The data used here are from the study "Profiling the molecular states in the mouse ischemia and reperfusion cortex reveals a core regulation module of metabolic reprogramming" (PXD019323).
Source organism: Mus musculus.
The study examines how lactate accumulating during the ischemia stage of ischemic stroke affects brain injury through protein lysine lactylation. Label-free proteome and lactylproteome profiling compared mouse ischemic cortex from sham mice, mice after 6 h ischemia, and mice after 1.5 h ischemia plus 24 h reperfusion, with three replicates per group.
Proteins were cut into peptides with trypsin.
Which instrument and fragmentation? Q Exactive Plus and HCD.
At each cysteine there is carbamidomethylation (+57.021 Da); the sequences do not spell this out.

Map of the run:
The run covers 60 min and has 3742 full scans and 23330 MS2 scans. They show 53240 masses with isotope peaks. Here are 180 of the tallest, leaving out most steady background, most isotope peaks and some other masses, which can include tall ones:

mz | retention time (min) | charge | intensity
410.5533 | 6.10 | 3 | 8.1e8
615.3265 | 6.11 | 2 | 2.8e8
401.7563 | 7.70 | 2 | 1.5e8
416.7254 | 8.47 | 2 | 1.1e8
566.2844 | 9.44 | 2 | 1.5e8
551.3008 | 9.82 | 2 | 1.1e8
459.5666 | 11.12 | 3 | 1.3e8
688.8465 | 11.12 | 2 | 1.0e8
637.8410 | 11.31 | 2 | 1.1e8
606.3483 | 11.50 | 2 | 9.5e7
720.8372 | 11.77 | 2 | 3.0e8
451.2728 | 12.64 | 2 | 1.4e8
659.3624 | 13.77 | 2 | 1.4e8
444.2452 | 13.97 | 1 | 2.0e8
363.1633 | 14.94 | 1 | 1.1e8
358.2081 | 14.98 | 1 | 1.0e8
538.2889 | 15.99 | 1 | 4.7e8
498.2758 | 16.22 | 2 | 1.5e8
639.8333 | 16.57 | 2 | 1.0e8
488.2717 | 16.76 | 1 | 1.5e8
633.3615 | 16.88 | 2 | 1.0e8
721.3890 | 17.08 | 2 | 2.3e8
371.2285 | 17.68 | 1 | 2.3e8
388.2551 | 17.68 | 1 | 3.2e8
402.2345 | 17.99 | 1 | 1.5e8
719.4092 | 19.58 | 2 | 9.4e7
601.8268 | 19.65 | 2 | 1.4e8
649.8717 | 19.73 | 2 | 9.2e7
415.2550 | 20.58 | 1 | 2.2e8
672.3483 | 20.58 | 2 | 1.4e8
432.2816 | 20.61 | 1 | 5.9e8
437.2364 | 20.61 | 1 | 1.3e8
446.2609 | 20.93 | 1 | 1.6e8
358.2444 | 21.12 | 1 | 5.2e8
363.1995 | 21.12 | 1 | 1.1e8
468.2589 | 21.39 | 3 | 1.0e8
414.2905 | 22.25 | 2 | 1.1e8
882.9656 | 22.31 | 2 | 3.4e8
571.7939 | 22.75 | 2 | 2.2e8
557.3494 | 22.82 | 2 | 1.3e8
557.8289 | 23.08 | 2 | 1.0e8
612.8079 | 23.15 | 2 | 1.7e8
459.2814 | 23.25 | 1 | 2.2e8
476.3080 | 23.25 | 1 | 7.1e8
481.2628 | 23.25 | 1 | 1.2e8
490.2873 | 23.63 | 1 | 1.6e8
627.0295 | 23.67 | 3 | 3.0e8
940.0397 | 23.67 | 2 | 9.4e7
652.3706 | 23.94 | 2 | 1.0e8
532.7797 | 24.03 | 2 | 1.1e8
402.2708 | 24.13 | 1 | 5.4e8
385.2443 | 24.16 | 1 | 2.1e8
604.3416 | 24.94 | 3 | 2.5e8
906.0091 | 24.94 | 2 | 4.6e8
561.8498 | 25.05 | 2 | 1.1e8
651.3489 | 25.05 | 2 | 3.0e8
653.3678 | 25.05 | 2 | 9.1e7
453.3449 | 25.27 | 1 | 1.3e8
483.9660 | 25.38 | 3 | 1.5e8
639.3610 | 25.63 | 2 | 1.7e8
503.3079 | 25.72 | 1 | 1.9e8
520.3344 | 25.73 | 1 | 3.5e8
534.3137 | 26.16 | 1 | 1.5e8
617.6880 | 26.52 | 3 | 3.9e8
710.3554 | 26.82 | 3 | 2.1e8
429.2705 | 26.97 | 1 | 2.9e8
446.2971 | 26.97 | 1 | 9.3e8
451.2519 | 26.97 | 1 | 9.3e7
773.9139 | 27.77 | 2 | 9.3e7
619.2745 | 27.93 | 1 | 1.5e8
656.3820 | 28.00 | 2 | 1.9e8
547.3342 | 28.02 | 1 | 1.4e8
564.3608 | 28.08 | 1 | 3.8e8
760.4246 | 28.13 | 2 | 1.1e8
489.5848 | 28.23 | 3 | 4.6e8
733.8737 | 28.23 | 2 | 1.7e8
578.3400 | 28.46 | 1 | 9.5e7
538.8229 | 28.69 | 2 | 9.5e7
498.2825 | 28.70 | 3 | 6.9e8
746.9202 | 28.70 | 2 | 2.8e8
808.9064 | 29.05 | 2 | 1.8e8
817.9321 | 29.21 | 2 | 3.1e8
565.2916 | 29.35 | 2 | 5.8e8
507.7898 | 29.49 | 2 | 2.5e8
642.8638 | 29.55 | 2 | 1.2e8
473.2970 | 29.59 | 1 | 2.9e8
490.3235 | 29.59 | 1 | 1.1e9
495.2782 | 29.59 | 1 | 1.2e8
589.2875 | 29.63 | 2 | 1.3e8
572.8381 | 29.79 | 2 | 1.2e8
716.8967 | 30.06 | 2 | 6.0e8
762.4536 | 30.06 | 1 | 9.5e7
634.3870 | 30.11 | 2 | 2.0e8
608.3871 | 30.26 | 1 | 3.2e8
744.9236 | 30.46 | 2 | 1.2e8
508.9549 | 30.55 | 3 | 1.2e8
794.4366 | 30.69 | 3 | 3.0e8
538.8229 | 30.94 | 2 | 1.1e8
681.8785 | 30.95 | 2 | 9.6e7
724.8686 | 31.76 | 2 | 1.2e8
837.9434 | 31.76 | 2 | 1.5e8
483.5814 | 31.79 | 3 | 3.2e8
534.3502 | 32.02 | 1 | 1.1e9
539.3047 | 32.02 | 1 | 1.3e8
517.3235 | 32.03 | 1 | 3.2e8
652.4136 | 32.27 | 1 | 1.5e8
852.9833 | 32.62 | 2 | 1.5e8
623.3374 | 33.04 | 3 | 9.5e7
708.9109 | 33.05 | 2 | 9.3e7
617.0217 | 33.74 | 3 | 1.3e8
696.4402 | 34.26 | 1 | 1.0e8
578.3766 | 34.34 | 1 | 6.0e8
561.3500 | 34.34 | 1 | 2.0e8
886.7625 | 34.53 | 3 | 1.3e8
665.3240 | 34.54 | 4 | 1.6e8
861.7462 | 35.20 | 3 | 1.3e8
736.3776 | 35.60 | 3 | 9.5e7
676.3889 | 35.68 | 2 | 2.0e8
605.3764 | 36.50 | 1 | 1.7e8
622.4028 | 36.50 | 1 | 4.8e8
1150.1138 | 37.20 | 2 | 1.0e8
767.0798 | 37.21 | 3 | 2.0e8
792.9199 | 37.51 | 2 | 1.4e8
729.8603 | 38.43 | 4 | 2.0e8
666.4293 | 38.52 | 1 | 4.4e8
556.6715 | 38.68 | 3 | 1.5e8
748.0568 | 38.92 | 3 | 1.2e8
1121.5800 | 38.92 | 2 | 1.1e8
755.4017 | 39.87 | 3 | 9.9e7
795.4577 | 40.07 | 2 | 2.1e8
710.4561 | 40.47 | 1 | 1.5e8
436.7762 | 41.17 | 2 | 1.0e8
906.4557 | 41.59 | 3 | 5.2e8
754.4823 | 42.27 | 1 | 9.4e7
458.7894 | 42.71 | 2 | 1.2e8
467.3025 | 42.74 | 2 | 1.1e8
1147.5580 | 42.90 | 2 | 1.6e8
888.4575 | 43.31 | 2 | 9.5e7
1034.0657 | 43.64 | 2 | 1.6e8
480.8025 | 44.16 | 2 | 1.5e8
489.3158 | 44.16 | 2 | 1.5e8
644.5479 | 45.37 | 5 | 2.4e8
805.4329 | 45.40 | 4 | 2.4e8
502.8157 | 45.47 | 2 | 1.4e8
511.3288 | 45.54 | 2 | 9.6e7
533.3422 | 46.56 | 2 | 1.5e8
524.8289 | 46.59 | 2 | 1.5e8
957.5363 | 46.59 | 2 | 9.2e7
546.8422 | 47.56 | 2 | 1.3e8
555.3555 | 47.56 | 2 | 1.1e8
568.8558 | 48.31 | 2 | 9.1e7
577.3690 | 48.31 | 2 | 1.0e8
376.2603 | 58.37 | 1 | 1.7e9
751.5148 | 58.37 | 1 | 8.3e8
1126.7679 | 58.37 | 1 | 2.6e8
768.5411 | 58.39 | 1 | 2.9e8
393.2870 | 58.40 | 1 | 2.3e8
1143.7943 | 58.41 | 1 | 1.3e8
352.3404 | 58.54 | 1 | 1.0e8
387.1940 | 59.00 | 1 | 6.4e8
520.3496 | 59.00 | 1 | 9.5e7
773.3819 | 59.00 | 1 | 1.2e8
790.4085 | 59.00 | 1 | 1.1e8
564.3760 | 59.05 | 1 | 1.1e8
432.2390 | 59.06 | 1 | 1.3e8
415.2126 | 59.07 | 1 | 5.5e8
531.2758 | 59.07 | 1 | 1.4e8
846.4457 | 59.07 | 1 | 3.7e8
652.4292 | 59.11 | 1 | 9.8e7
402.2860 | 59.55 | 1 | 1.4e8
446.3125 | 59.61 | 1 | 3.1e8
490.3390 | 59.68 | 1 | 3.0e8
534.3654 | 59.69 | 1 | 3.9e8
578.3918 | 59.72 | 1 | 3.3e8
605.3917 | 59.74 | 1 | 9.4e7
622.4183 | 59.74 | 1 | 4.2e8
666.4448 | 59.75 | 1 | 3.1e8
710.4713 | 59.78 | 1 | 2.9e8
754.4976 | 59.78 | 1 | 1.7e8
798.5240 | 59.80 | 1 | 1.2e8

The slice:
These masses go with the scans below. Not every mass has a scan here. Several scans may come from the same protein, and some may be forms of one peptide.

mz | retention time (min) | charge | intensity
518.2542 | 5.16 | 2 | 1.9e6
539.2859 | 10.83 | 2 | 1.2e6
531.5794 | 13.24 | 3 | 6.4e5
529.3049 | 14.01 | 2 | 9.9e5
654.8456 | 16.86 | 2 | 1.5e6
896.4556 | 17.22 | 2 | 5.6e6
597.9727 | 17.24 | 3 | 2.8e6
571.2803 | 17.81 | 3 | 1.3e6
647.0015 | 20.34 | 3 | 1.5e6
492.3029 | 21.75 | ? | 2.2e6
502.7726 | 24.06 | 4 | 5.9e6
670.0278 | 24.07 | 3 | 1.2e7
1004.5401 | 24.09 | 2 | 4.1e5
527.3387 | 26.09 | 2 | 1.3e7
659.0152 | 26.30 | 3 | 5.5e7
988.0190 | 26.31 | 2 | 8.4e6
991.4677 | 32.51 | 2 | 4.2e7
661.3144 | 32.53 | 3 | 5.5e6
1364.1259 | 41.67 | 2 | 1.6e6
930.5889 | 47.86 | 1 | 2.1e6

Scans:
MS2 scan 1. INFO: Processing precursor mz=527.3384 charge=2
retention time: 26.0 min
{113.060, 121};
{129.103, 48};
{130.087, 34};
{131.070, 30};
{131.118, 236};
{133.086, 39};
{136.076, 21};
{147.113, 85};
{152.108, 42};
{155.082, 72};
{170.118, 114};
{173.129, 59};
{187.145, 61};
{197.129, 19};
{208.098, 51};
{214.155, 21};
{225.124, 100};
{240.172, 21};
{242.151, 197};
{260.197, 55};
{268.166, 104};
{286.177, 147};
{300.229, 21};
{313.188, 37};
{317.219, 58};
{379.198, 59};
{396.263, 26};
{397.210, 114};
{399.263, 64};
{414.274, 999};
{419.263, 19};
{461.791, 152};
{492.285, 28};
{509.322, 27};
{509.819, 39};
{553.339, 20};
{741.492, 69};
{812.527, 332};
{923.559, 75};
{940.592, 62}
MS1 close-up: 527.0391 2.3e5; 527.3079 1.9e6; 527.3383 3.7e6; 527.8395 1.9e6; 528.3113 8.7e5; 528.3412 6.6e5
Peptide candidates:
#1 IQAK[hydroxyisobutyryl]IPGLK: 90%
From: Reticulon-4 (Rtn4, Q99P72)
Fragment assignments: [(129.103, "y1-H2O"), (130.087, "y1-NH3"), (147.113, "y1"), (155.082, "internal-PG"), (214.155, "a2"), (225.124, "b2-NH3"), (242.151, "b2"), (260.197, "y2"), (268.166, "internal-IPG"), (286.177, "internal-AK[hydroxyisobutyryl]"), (313.188, "b3"), (317.219, "y3"), (396.263, "y4-H2O"), (399.263, "internal-AK[hydroxyisobutyryl]I"), (414.274, "y4"), (741.492, "y6"), (812.527, "y7"), (923.559, "y8-NH3"), (940.592, "y8")]

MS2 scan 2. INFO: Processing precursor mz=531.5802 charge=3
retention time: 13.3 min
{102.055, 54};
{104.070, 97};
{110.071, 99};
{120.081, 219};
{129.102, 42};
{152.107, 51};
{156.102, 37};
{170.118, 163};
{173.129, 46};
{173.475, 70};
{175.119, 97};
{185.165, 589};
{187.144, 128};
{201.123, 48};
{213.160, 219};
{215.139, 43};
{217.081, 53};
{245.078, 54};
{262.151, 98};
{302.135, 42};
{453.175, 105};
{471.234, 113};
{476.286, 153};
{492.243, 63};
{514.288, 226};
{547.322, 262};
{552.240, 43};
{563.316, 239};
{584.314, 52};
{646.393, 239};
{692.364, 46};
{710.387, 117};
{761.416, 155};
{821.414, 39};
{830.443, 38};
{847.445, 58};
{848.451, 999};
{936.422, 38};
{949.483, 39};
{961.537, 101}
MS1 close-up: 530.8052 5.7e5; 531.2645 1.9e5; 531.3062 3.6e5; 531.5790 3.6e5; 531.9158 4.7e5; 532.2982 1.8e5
Peptide candidates:
#1 DEAHVSDEFSK[hydroxyisobutyryl]SR: 90%
From: Reticulon-4 (Rtn4, Q99P72)
Fragment assignments: [(102.055, "imm(E)"), (110.071, "imm(H)"), (120.081, "imm(F)"), (175.119, "y1"), (217.081, "a2"), (245.078, "b2"), (262.151, "y2"), (302.135, "internal-VSD"), (453.175, "b4"), (476.286, "y3"), (552.240, "b5"), (563.316, "y4"), (710.387, "y5"), (821.414, "y6-H2O")]

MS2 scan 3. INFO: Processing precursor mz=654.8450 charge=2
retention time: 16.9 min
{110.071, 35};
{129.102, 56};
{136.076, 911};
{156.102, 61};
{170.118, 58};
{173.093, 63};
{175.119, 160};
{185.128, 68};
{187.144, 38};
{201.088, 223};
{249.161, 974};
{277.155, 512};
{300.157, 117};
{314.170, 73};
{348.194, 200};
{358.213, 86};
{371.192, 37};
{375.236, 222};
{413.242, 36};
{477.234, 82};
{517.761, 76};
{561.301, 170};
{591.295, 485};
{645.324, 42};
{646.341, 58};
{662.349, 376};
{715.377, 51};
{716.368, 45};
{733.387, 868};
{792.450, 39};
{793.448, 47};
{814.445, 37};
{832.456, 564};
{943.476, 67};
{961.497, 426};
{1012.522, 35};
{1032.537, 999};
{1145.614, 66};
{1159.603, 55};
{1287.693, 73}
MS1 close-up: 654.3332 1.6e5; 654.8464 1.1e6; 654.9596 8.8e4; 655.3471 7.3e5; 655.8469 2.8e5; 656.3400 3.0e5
Peptide candidates:
#1 YLAEVATGEK[Lactyl]R: 90%
From: 14-3-3 protein gamma (Ywhag, P61982)
Fragment assignments: [(136.076, "imm(Y)"), (173.093, "internal-AT"), (175.119, "y1"), (185.128, "internal-LA"), (201.088, "internal-AE"), (249.161, "a2"), (277.155, "b2"), (300.157, "internal-AEV"), (314.170, "internal-LAE"), (348.194, "b3"), (358.213, "y2-NH3"), (371.192, "internal-AEVA"), (375.236, "y2"), (413.242, "internal-LAEV"), (477.234, "b4"), (561.301, "y4"), (645.324, "y5-NH3"), (662.349, "y5"), (715.377, "y6-H2O"), (733.387, "y6"), (814.445, "y7-H2O"), (832.456, "y7"), (961.497, "y8"), (1032.537, "y9"), (1145.614, "y10")]

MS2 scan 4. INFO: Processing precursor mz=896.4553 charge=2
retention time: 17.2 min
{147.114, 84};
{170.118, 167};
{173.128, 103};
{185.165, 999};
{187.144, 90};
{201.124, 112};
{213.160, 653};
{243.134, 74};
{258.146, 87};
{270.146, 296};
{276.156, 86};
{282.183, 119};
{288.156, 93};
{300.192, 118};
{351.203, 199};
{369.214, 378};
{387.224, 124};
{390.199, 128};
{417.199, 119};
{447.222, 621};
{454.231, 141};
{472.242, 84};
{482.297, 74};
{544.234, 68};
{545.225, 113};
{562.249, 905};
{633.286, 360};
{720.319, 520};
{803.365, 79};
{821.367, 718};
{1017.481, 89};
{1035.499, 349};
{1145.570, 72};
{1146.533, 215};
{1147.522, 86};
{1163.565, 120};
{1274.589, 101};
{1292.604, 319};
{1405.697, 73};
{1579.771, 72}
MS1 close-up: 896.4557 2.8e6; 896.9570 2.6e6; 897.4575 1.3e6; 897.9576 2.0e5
Peptide candidates:
#1 VISSIEQK[hydroxyisobutyryl]TSADGNEK: 90%
From: 14-3-3 protein gamma (Ywhag, P61982)
Fragment assignments: [(147.114, "y1"), (173.128, "internal-IS-CO"), (185.165, "a2"), (201.124, "internal-IS"), (213.160, "b2"), (243.134, "internal-IE"), (258.146, "y2-H2O"), (270.146, "internal-ISS-H2O"), (276.156, "y2"), (282.183, "b3-H2O"), (288.156, "internal-ISS"), (300.192, "b3"), (369.214, "b4-H2O"), (387.224, "b4"), (390.199, "y3"), (417.199, "internal-SSIE"), (447.222, "y4"), (454.231, "internal-EQK[hydroxyisobutyryl]-H2O"), (472.242, "internal-EQK[hydroxyisobutyryl]"), (482.297, "b5-H2O"), (544.234, "y5-H2O"), (545.225, "y5-NH3"), (562.249, "y5"), (633.286, "y6"), (720.319, "y7"), (803.365, "y8-H2O"), (821.367, "y8"), (1017.481, "y9-H2O"), (1035.499, "y9"), (1146.533, "y10-NH3"), (1163.565, "y10"), (1274.589, "y11-H2O"), (1292.604, "y11"), (1405.697, "y12")]

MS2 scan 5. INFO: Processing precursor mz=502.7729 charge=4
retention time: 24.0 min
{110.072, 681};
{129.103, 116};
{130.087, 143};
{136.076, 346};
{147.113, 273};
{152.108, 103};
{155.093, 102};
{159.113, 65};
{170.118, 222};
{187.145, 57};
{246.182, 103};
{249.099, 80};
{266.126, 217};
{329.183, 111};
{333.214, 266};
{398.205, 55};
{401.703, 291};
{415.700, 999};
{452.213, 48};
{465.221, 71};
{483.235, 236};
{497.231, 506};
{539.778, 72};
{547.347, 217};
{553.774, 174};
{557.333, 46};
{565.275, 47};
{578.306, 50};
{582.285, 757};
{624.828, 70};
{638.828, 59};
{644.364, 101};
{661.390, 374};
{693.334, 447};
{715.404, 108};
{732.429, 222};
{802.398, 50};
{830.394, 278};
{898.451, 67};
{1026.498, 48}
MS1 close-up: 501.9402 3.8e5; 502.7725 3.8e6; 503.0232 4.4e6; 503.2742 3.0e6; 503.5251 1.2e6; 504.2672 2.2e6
Peptide candidates:
#1 HQAQIDHYLGLANK[hydroxyisobutyryl]SVK: 90%
From: Reticulon-4 (Rtn4, Q99P72)
Fragment assignments: [(110.072, "imm(H)"), (129.103, "y1-H2O"), (130.087, "y1-NH3"), (136.076, "imm(Y)"), (147.113, "y1"), (246.182, "y2"), (249.099, "b2-NH3"), (266.126, "b2"), (329.183, "internal-NK[hydroxyisobutyryl]"), (333.214, "y3"), (415.700, "b7++"), (465.221, "b4"), (497.231, "b8++"), (547.347, "y4"), (553.774, "b9++"), (578.306, "b5"), (582.285, "b10++"), (638.828, "b11++"), (644.364, "y5-NH3"), (661.390, "y5"), (693.334, "b6"), (715.404, "y6-NH3"), (732.429, "y6"), (802.398, "a7"), (830.394, "b7")]

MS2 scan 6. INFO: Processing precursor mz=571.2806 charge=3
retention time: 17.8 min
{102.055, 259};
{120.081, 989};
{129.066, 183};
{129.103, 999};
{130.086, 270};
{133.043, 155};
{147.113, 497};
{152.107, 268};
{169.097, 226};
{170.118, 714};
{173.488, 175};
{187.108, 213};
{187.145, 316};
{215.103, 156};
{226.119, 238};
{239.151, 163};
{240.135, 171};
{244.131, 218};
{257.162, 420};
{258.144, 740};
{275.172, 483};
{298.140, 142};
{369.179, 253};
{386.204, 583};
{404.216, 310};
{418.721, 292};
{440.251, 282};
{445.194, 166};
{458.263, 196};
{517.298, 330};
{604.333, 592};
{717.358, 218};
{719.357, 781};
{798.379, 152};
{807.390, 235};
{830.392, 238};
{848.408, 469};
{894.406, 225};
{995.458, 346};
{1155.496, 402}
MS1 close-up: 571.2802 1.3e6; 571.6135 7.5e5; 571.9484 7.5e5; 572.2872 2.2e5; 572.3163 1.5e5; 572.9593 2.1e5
Peptide candidates:
#1 VDKK[hydroxyisobutyryl]CFEDSLEQK: 60%
#2 VDK[hydroxyisobutyryl]KCFEDSLEQK: 30%
The fragments leave the site open.
From: Reticulon-4 (Rtn4, Q99P72)
Fragment assignments, taking the likeliest candidate: [(102.055, "imm(E)"), (120.081, "imm(F)"), (129.103, "y1-H2O"), (130.086, "y1-NH3"), (133.043, "imm(C(cam))"), (147.113, "y1"), (187.108, "a2"), (215.103, "b2"), (244.131, "internal-DK"), (257.162, "y2-H2O"), (258.144, "y2-NH3"), (275.172, "y2"), (386.204, "y3-H2O"), (404.216, "y3"), (445.194, "internal-EDSL"), (458.263, "internal-DKK[hydroxyisobutyryl]"), (517.298, "y4"), (604.333, "y5"), (717.358, "b5"), (719.357, "y6"), (798.379, "y12-NH3++"), (830.392, "y7-H2O"), (848.408, "y7"), (995.458, "y8"), (1155.496, "y9")]

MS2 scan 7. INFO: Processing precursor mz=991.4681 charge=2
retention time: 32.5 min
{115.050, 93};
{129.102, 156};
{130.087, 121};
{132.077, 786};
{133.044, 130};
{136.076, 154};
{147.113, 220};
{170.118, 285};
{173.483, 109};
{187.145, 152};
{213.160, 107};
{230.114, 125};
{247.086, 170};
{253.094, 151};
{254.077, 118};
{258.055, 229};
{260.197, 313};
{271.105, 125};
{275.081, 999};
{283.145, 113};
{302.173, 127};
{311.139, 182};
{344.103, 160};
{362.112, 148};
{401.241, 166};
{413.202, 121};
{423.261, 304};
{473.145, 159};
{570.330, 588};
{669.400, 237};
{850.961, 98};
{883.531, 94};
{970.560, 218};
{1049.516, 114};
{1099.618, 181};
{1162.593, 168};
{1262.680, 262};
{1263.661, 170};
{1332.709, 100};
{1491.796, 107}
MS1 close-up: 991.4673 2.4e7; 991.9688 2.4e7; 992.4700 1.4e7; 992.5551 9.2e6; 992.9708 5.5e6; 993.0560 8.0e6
Peptide candidates:
#1 NCSETQYESK[hydroxyisobutyryl]VFYLK: 90%
From: 14-3-3 protein gamma (Ywhag, P61982)
Fragment assignments: [(129.102, "y1-H2O"), (130.087, "y1-NH3"), (133.044, "imm(C(cam))"), (136.076, "imm(Y)"), (147.113, "y1"), (230.114, "internal-TQ"), (247.086, "a2"), (258.055, "b2-NH3"), (260.197, "y2"), (275.081, "b2"), (283.145, "internal-FY-CO"), (302.173, "internal-SK[hydroxyisobutyryl]"), (311.139, "internal-FY"), (344.103, "b3-H2O"), (362.112, "b3"), (401.241, "internal-SK[hydroxyisobutyryl]V"), (423.261, "y3"), (473.145, "b4-H2O"), (570.330, "y4"), (669.400, "y5"), (883.531, "y6"), (970.560, "y7"), (1262.680, "y9")]

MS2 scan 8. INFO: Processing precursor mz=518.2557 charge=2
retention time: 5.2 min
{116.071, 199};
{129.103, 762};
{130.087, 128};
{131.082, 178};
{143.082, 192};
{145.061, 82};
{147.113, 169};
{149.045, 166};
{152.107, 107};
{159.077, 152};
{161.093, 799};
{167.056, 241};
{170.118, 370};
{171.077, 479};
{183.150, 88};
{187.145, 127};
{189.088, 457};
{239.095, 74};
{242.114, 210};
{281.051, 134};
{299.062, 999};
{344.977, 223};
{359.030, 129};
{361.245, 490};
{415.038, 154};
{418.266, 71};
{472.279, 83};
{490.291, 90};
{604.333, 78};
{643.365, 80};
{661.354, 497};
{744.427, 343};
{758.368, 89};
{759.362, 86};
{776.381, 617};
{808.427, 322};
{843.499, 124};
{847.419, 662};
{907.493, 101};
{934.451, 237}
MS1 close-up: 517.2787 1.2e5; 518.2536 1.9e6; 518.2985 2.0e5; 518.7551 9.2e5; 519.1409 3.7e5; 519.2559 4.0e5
Peptide candidates:
#1 TSADGNEK[hydroxyisobutyryl]K: 90%
From: 14-3-3 protein gamma (Ywhag, P61982)
Fragment assignments: [(129.103, "y1-H2O"), (130.087, "y1-NH3"), (131.082, "internal-SA-CO"), (147.113, "y1"), (159.077, "internal-SA"), (161.093, "a2"), (171.077, "b2-H2O"), (189.088, "b2"), (242.114, "b3-H2O"), (361.245, "y2"), (472.279, "y3-H2O"), (490.291, "y3"), (604.333, "y4"), (661.354, "y5"), (758.368, "y6-H2O"), (759.362, "y6-NH3"), (776.381, "y6"), (847.419, "y7"), (934.451, "y8")]

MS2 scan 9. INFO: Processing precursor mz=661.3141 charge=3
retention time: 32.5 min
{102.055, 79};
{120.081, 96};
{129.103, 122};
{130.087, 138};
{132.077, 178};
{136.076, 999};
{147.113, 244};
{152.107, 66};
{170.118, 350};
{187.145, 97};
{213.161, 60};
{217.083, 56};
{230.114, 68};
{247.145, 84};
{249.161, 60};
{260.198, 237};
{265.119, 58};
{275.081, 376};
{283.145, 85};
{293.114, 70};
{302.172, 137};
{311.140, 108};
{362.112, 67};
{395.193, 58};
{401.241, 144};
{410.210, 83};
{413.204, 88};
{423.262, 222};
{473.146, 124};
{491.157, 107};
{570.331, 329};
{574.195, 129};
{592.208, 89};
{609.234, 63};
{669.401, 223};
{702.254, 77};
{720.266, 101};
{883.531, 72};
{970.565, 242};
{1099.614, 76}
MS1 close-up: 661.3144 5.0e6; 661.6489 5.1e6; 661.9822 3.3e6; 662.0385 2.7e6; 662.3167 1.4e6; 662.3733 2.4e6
The same neutral mass as scan 7, at another charge and at about the same time. Shared peaks include scan 7's b3, y1, y2, y3, y4, y5, y6 and y7.
Peptide candidates:
#1 NCSETQYESK[hydroxyisobutyryl]VFYLK: 90%
From: 14-3-3 protein gamma (Ywhag, P61982)
Fragment assignments: [(102.055, "imm(E)"), (120.081, "imm(F)"), (129.103, "y1-H2O"), (130.087, "y1-NH3"), (136.076, "imm(Y)"), (147.113, "y1"), (217.083, "internal-SE"), (230.114, "internal-TQ"), (247.145, "internal-VF"), (260.198, "y2"), (265.119, "internal-YE-CO"), (275.081, "b2"), (283.145, "internal-FY-CO"), (293.114, "internal-YE"), (302.172, "internal-SK[hydroxyisobutyryl]"), (311.140, "internal-FY"), (362.112, "b3"), (401.241, "internal-SK[hydroxyisobutyryl]V"), (410.210, "internal-VFY"), (423.262, "y3"), (473.146, "b4-H2O"), (491.157, "b4"), (570.331, "y4"), (574.195, "b5-H2O"), (592.208, "b5"), (669.401, "y5"), (702.254, "b6-H2O"), (720.266, "b6"), (883.531, "y6"), (970.565, "y7"), (1099.614, "y8")]

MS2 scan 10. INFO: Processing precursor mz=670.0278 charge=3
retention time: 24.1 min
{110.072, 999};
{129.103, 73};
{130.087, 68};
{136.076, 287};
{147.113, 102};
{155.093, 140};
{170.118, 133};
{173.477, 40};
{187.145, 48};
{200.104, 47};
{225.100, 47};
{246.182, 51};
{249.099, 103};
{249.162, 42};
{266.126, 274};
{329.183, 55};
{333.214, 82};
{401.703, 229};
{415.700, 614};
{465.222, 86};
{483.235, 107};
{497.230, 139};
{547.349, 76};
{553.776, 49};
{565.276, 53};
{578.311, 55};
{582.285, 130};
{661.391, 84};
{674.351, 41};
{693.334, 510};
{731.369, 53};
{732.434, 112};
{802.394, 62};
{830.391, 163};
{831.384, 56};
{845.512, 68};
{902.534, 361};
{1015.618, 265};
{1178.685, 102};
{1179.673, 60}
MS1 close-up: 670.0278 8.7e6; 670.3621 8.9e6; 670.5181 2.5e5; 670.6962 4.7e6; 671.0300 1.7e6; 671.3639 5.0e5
The same neutral mass as scan 5, at another charge and at about the same time. The peaks in common include scan 5's b9++, b10++, y1, y2, y3, y4, y5 and y6.
Peptide candidates:
#1 HQAQIDHYLGLANK[hydroxyisobutyryl]SVK: 90%
From: Reticulon-4 (Rtn4, Q99P72)
Fragment assignments: [(110.072, "imm(H)"), (129.103, "y1-H2O"), (130.087, "y1-NH3"), (136.076, "imm(Y)"), (147.113, "y1"), (200.104, "internal-QA"), (246.182, "y2"), (249.099, "b2-NH3"), (266.126, "b2"), (329.183, "internal-NK[hydroxyisobutyryl]"), (333.214, "y3"), (415.700, "b7++"), (465.222, "b4"), (497.230, "b8++"), (547.349, "y4"), (553.776, "b9++"), (578.311, "b5"), (582.285, "b10++"), (661.391, "y5"), (674.351, "b12++"), (693.334, "b6"), (731.369, "b13++"), (732.434, "y6"), (802.394, "a7"), (830.391, "b7"), (845.512, "y7"), (902.534, "y8"), (1015.618, "y9"), (1178.685, "y10")]

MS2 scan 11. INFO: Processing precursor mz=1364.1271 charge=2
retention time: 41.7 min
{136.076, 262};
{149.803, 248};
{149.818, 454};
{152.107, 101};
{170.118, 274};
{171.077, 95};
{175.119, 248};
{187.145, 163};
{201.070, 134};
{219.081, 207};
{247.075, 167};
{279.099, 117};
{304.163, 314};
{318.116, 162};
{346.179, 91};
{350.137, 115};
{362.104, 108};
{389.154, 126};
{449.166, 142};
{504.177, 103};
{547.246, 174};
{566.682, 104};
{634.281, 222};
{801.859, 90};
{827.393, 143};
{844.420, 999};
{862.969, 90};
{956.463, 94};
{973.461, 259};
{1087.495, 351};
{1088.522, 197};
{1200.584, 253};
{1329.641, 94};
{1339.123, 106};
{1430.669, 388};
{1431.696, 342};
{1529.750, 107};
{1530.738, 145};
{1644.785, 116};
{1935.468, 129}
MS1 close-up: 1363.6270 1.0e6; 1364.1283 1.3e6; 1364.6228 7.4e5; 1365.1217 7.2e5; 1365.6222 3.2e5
Peptide candidates:
#1 YDDMAAAMK[hydroxyisobutyryl]NVTELNEPLSNEER at M+1: 85%
#2 YDDMAAAMK[hydroxyisobutyryl]N[Deamidated]VTELNEPLSNEER: 5%
The 1 Da shift has two readings: isotope or deamidation.
From: 14-3-3 protein gamma (Ywhag, P61982)
Fragment assignments, taking the likeliest candidate: [(136.076, "imm(Y)"), (175.119, "y1"), (219.081, "internal-DM-CO"), (247.075, "internal-DM"), (279.099, "b2"), (304.163, "y2"), (318.116, "internal-DMA"), (346.179, "internal-MK[hydroxyisobutyryl]"), (362.104, "internal-DDM"), (547.246, "y4"), (634.281, "y5"), (827.393, "y7-NH3"), (844.420, "y7"), (973.461, "y8"), (1087.495, "y9"), (1200.584, "y10"), (1329.641, "y11"), (1430.669, "y12"), (1529.750, "y13")]

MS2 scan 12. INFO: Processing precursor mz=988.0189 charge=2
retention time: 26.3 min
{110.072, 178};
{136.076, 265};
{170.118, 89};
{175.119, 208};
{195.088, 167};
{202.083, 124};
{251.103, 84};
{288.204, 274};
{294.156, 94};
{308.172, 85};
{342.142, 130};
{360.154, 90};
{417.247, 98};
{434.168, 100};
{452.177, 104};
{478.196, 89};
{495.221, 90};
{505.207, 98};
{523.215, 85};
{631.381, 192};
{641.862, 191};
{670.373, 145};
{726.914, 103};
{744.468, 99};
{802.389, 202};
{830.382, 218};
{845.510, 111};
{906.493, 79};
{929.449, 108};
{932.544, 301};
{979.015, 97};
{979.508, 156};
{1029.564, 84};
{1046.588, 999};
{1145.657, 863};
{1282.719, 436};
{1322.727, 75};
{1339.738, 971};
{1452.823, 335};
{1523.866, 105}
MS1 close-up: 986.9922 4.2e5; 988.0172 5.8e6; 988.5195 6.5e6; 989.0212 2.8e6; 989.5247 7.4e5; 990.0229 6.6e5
Peptide candidates:
#1 YSNSALGHVNSTIK[hydroxyisobutyryl]ELR: 90%
From: Reticulon-4 (Rtn4, Q99P72)
Fragment assignments: [(110.072, "imm(H)"), (136.076, "imm(Y)"), (175.119, "y1"), (195.088, "internal-GH"), (202.083, "internal-SN"), (251.103, "b2"), (288.204, "y2"), (294.156, "internal-GHV"), (308.172, "internal-LGH"), (360.154, "internal-SNSA"), (417.247, "y3"), (434.168, "b4-H2O"), (452.177, "b4"), (495.221, "a5"), (505.207, "b5-H2O"), (523.215, "b5"), (631.381, "y4"), (641.862, "y10++"), (670.373, "y11++"), (726.914, "y12++"), (744.468, "y5"), (802.389, "a8"), (830.382, "b8"), (845.510, "y6"), (906.493, "y16++"), (929.449, "b9"), (932.544, "y7"), (979.015, "precursor-H2O++"), (979.508, "precursor-NH3++"), (1029.564, "y8-NH3"), (1046.588, "y8"), (1145.657, "y9"), (1282.719, "y10"), (1339.738, "y11"), (1452.823, "y12"), (1523.866, "y13")]

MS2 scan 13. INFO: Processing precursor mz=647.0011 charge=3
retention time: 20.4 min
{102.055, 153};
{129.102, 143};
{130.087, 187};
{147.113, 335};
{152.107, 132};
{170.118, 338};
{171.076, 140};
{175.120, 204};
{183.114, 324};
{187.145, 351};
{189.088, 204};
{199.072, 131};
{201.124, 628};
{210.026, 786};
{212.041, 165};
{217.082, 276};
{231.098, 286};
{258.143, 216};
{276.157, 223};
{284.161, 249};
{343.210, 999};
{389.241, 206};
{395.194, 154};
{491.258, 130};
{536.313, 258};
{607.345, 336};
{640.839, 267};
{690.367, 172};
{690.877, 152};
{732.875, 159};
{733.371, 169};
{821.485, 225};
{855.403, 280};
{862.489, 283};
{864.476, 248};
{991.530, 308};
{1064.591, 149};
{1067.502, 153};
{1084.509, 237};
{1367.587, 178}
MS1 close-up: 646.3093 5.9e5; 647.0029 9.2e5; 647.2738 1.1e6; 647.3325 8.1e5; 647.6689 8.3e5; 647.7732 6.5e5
Peptide candidates:
#1 ESLTEVSETVTQHK[hydroxyisobutyryl]HK: 35%
#2 another sequence or form: 65%
From: Reticulon-4 (Rtn4, Q99P72), if the peptide is right
Fragment assignments: [(102.055, "a1"), (129.102, "y1-H2O"), (130.087, "y1-NH3"), (147.113, "y1"), (189.088, "a2"), (199.072, "b2-H2O"), (217.082, "b2"), (640.839, "y10++"), (690.367, "y11++"), (864.476, "y6"), (1064.591, "y8")]

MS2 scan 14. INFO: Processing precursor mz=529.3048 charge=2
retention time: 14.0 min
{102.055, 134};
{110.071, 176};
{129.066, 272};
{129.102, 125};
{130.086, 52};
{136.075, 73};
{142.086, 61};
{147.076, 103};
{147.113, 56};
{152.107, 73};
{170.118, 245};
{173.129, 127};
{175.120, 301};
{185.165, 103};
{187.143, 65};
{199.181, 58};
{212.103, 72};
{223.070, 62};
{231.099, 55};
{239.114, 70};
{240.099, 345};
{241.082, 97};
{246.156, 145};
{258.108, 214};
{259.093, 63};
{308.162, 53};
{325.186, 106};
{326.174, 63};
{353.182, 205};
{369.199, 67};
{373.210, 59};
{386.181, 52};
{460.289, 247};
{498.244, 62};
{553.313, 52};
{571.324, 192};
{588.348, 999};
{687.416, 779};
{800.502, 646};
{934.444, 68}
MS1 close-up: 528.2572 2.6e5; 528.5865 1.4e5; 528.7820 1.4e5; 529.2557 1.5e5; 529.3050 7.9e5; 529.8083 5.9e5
Peptide candidates:
#1 EQLVQK[hydroxyisobutyryl]AR: 90%
From: 14-3-3 protein gamma (Ywhag, P61982)
Fragment assignments: [(102.055, "a1"), (175.120, "y1"), (240.099, "b2-H2O"), (241.082, "b2-NH3"), (246.156, "y2"), (258.108, "b2"), (353.182, "b3-H2O"), (460.289, "y3"), (571.324, "y4-NH3"), (588.348, "y4"), (687.416, "y5"), (800.502, "y6")]

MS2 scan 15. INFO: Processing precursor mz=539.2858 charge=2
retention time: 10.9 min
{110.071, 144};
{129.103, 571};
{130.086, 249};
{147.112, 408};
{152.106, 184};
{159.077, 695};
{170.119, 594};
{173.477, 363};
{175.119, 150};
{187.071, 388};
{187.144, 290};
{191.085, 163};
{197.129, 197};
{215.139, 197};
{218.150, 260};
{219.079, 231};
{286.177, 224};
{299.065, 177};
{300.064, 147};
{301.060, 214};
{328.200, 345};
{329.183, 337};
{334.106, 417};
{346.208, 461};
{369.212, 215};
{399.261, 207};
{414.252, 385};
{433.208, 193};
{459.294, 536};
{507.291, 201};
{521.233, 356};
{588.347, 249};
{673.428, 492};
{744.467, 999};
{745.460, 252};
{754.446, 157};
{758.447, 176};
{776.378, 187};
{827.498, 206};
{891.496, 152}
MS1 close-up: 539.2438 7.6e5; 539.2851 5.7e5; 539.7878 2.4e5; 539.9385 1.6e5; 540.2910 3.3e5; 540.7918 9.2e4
Peptide candidates:
#1 DAM[Oxidation]AK[hydroxyisobutyryl]IQAK: 90%
From: Reticulon-4 (Rtn4, Q99P72)
Fragment assignments: [(129.103, "y1-H2O"), (130.086, "y1-NH3"), (147.112, "y1"), (159.077, "a2"), (187.071, "b2"), (191.085, "internal-AM[Oxidation]-CO"), (218.150, "y2"), (219.079, "internal-AM[Oxidation]"), (286.177, "internal-AK[hydroxyisobutyryl]"), (328.200, "y3-H2O"), (329.183, "y3-NH3"), (334.106, "b3"), (346.208, "y3"), (399.261, "internal-AK[hydroxyisobutyryl]I"), (433.208, "internal-M[Oxidation]AK[hydroxyisobutyryl]"), (459.294, "y4"), (673.428, "y5"), (744.467, "y6"), (827.498, "y7-CH4SO"), (891.496, "y7")]

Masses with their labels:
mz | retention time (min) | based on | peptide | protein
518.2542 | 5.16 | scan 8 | TSADGNEK[hydroxyisobutyryl]K | Ywhag
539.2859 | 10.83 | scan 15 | DAM[Oxidation]AK[hydroxyisobutyryl]IQAK | Rtn4
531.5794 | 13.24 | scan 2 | DEAHVSDEFSK[hydroxyisobutyryl]SR | Rtn4
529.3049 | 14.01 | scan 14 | EQLVQK[hydroxyisobutyryl]AR | Ywhag
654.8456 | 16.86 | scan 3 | YLAEVATGEK[Lactyl]R | Ywhag
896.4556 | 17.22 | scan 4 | VISSIEQK[hydroxyisobutyryl]TSADGNEK | Ywhag
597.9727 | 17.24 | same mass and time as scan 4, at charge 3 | VISSIEQK[hydroxyisobutyryl]TSADGNEK | Ywhag
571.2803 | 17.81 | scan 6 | VDKK[hydroxyisobutyryl]CFEDSLEQK (site uncertain) | Rtn4
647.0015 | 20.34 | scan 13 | ESLTEVSETVTQHK[hydroxyisobutyryl]HK (only a guess) | Rtn4, if the peptide is right
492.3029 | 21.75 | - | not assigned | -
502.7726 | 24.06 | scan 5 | HQAQIDHYLGLANK[hydroxyisobutyryl]SVK | Rtn4
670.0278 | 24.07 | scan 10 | HQAQIDHYLGLANK[hydroxyisobutyryl]SVK | Rtn4
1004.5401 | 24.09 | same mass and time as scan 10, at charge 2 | HQAQIDHYLGLANK[hydroxyisobutyryl]SVK | Rtn4
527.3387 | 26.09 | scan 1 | IQAK[hydroxyisobutyryl]IPGLK | Rtn4
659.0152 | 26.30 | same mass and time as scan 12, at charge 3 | YSNSALGHVNSTIK[hydroxyisobutyryl]ELR | Rtn4
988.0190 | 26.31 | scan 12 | YSNSALGHVNSTIK[hydroxyisobutyryl]ELR | Rtn4
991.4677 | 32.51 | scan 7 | NCSETQYESK[hydroxyisobutyryl]VFYLK | Ywhag
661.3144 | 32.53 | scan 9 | NCSETQYESK[hydroxyisobutyryl]VFYLK | Ywhag
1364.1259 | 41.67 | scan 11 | YDDMAAAMK[hydroxyisobutyryl]NVTELNEPLSNEER at M+1 | Ywhag
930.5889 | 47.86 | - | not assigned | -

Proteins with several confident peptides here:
- Scans 1, 2, 5, 6, 10, 12 and 15: 6 peptides of Reticulon-4 (Rtn4, Q99P72). These scans cover residues 400-412, 900-912, 1061-1077 and 1128-1158 of its 1162 residues. Scan 13 may belong here too.
- Scans 3, 4, 7, 8, 9, 11 and 14: 6 peptides of 14-3-3 protein gamma (Ywhag, P61982). These scans cover residues 5-12, 20-42, 62-78, 111-125 and 133-143 of its 247 residues.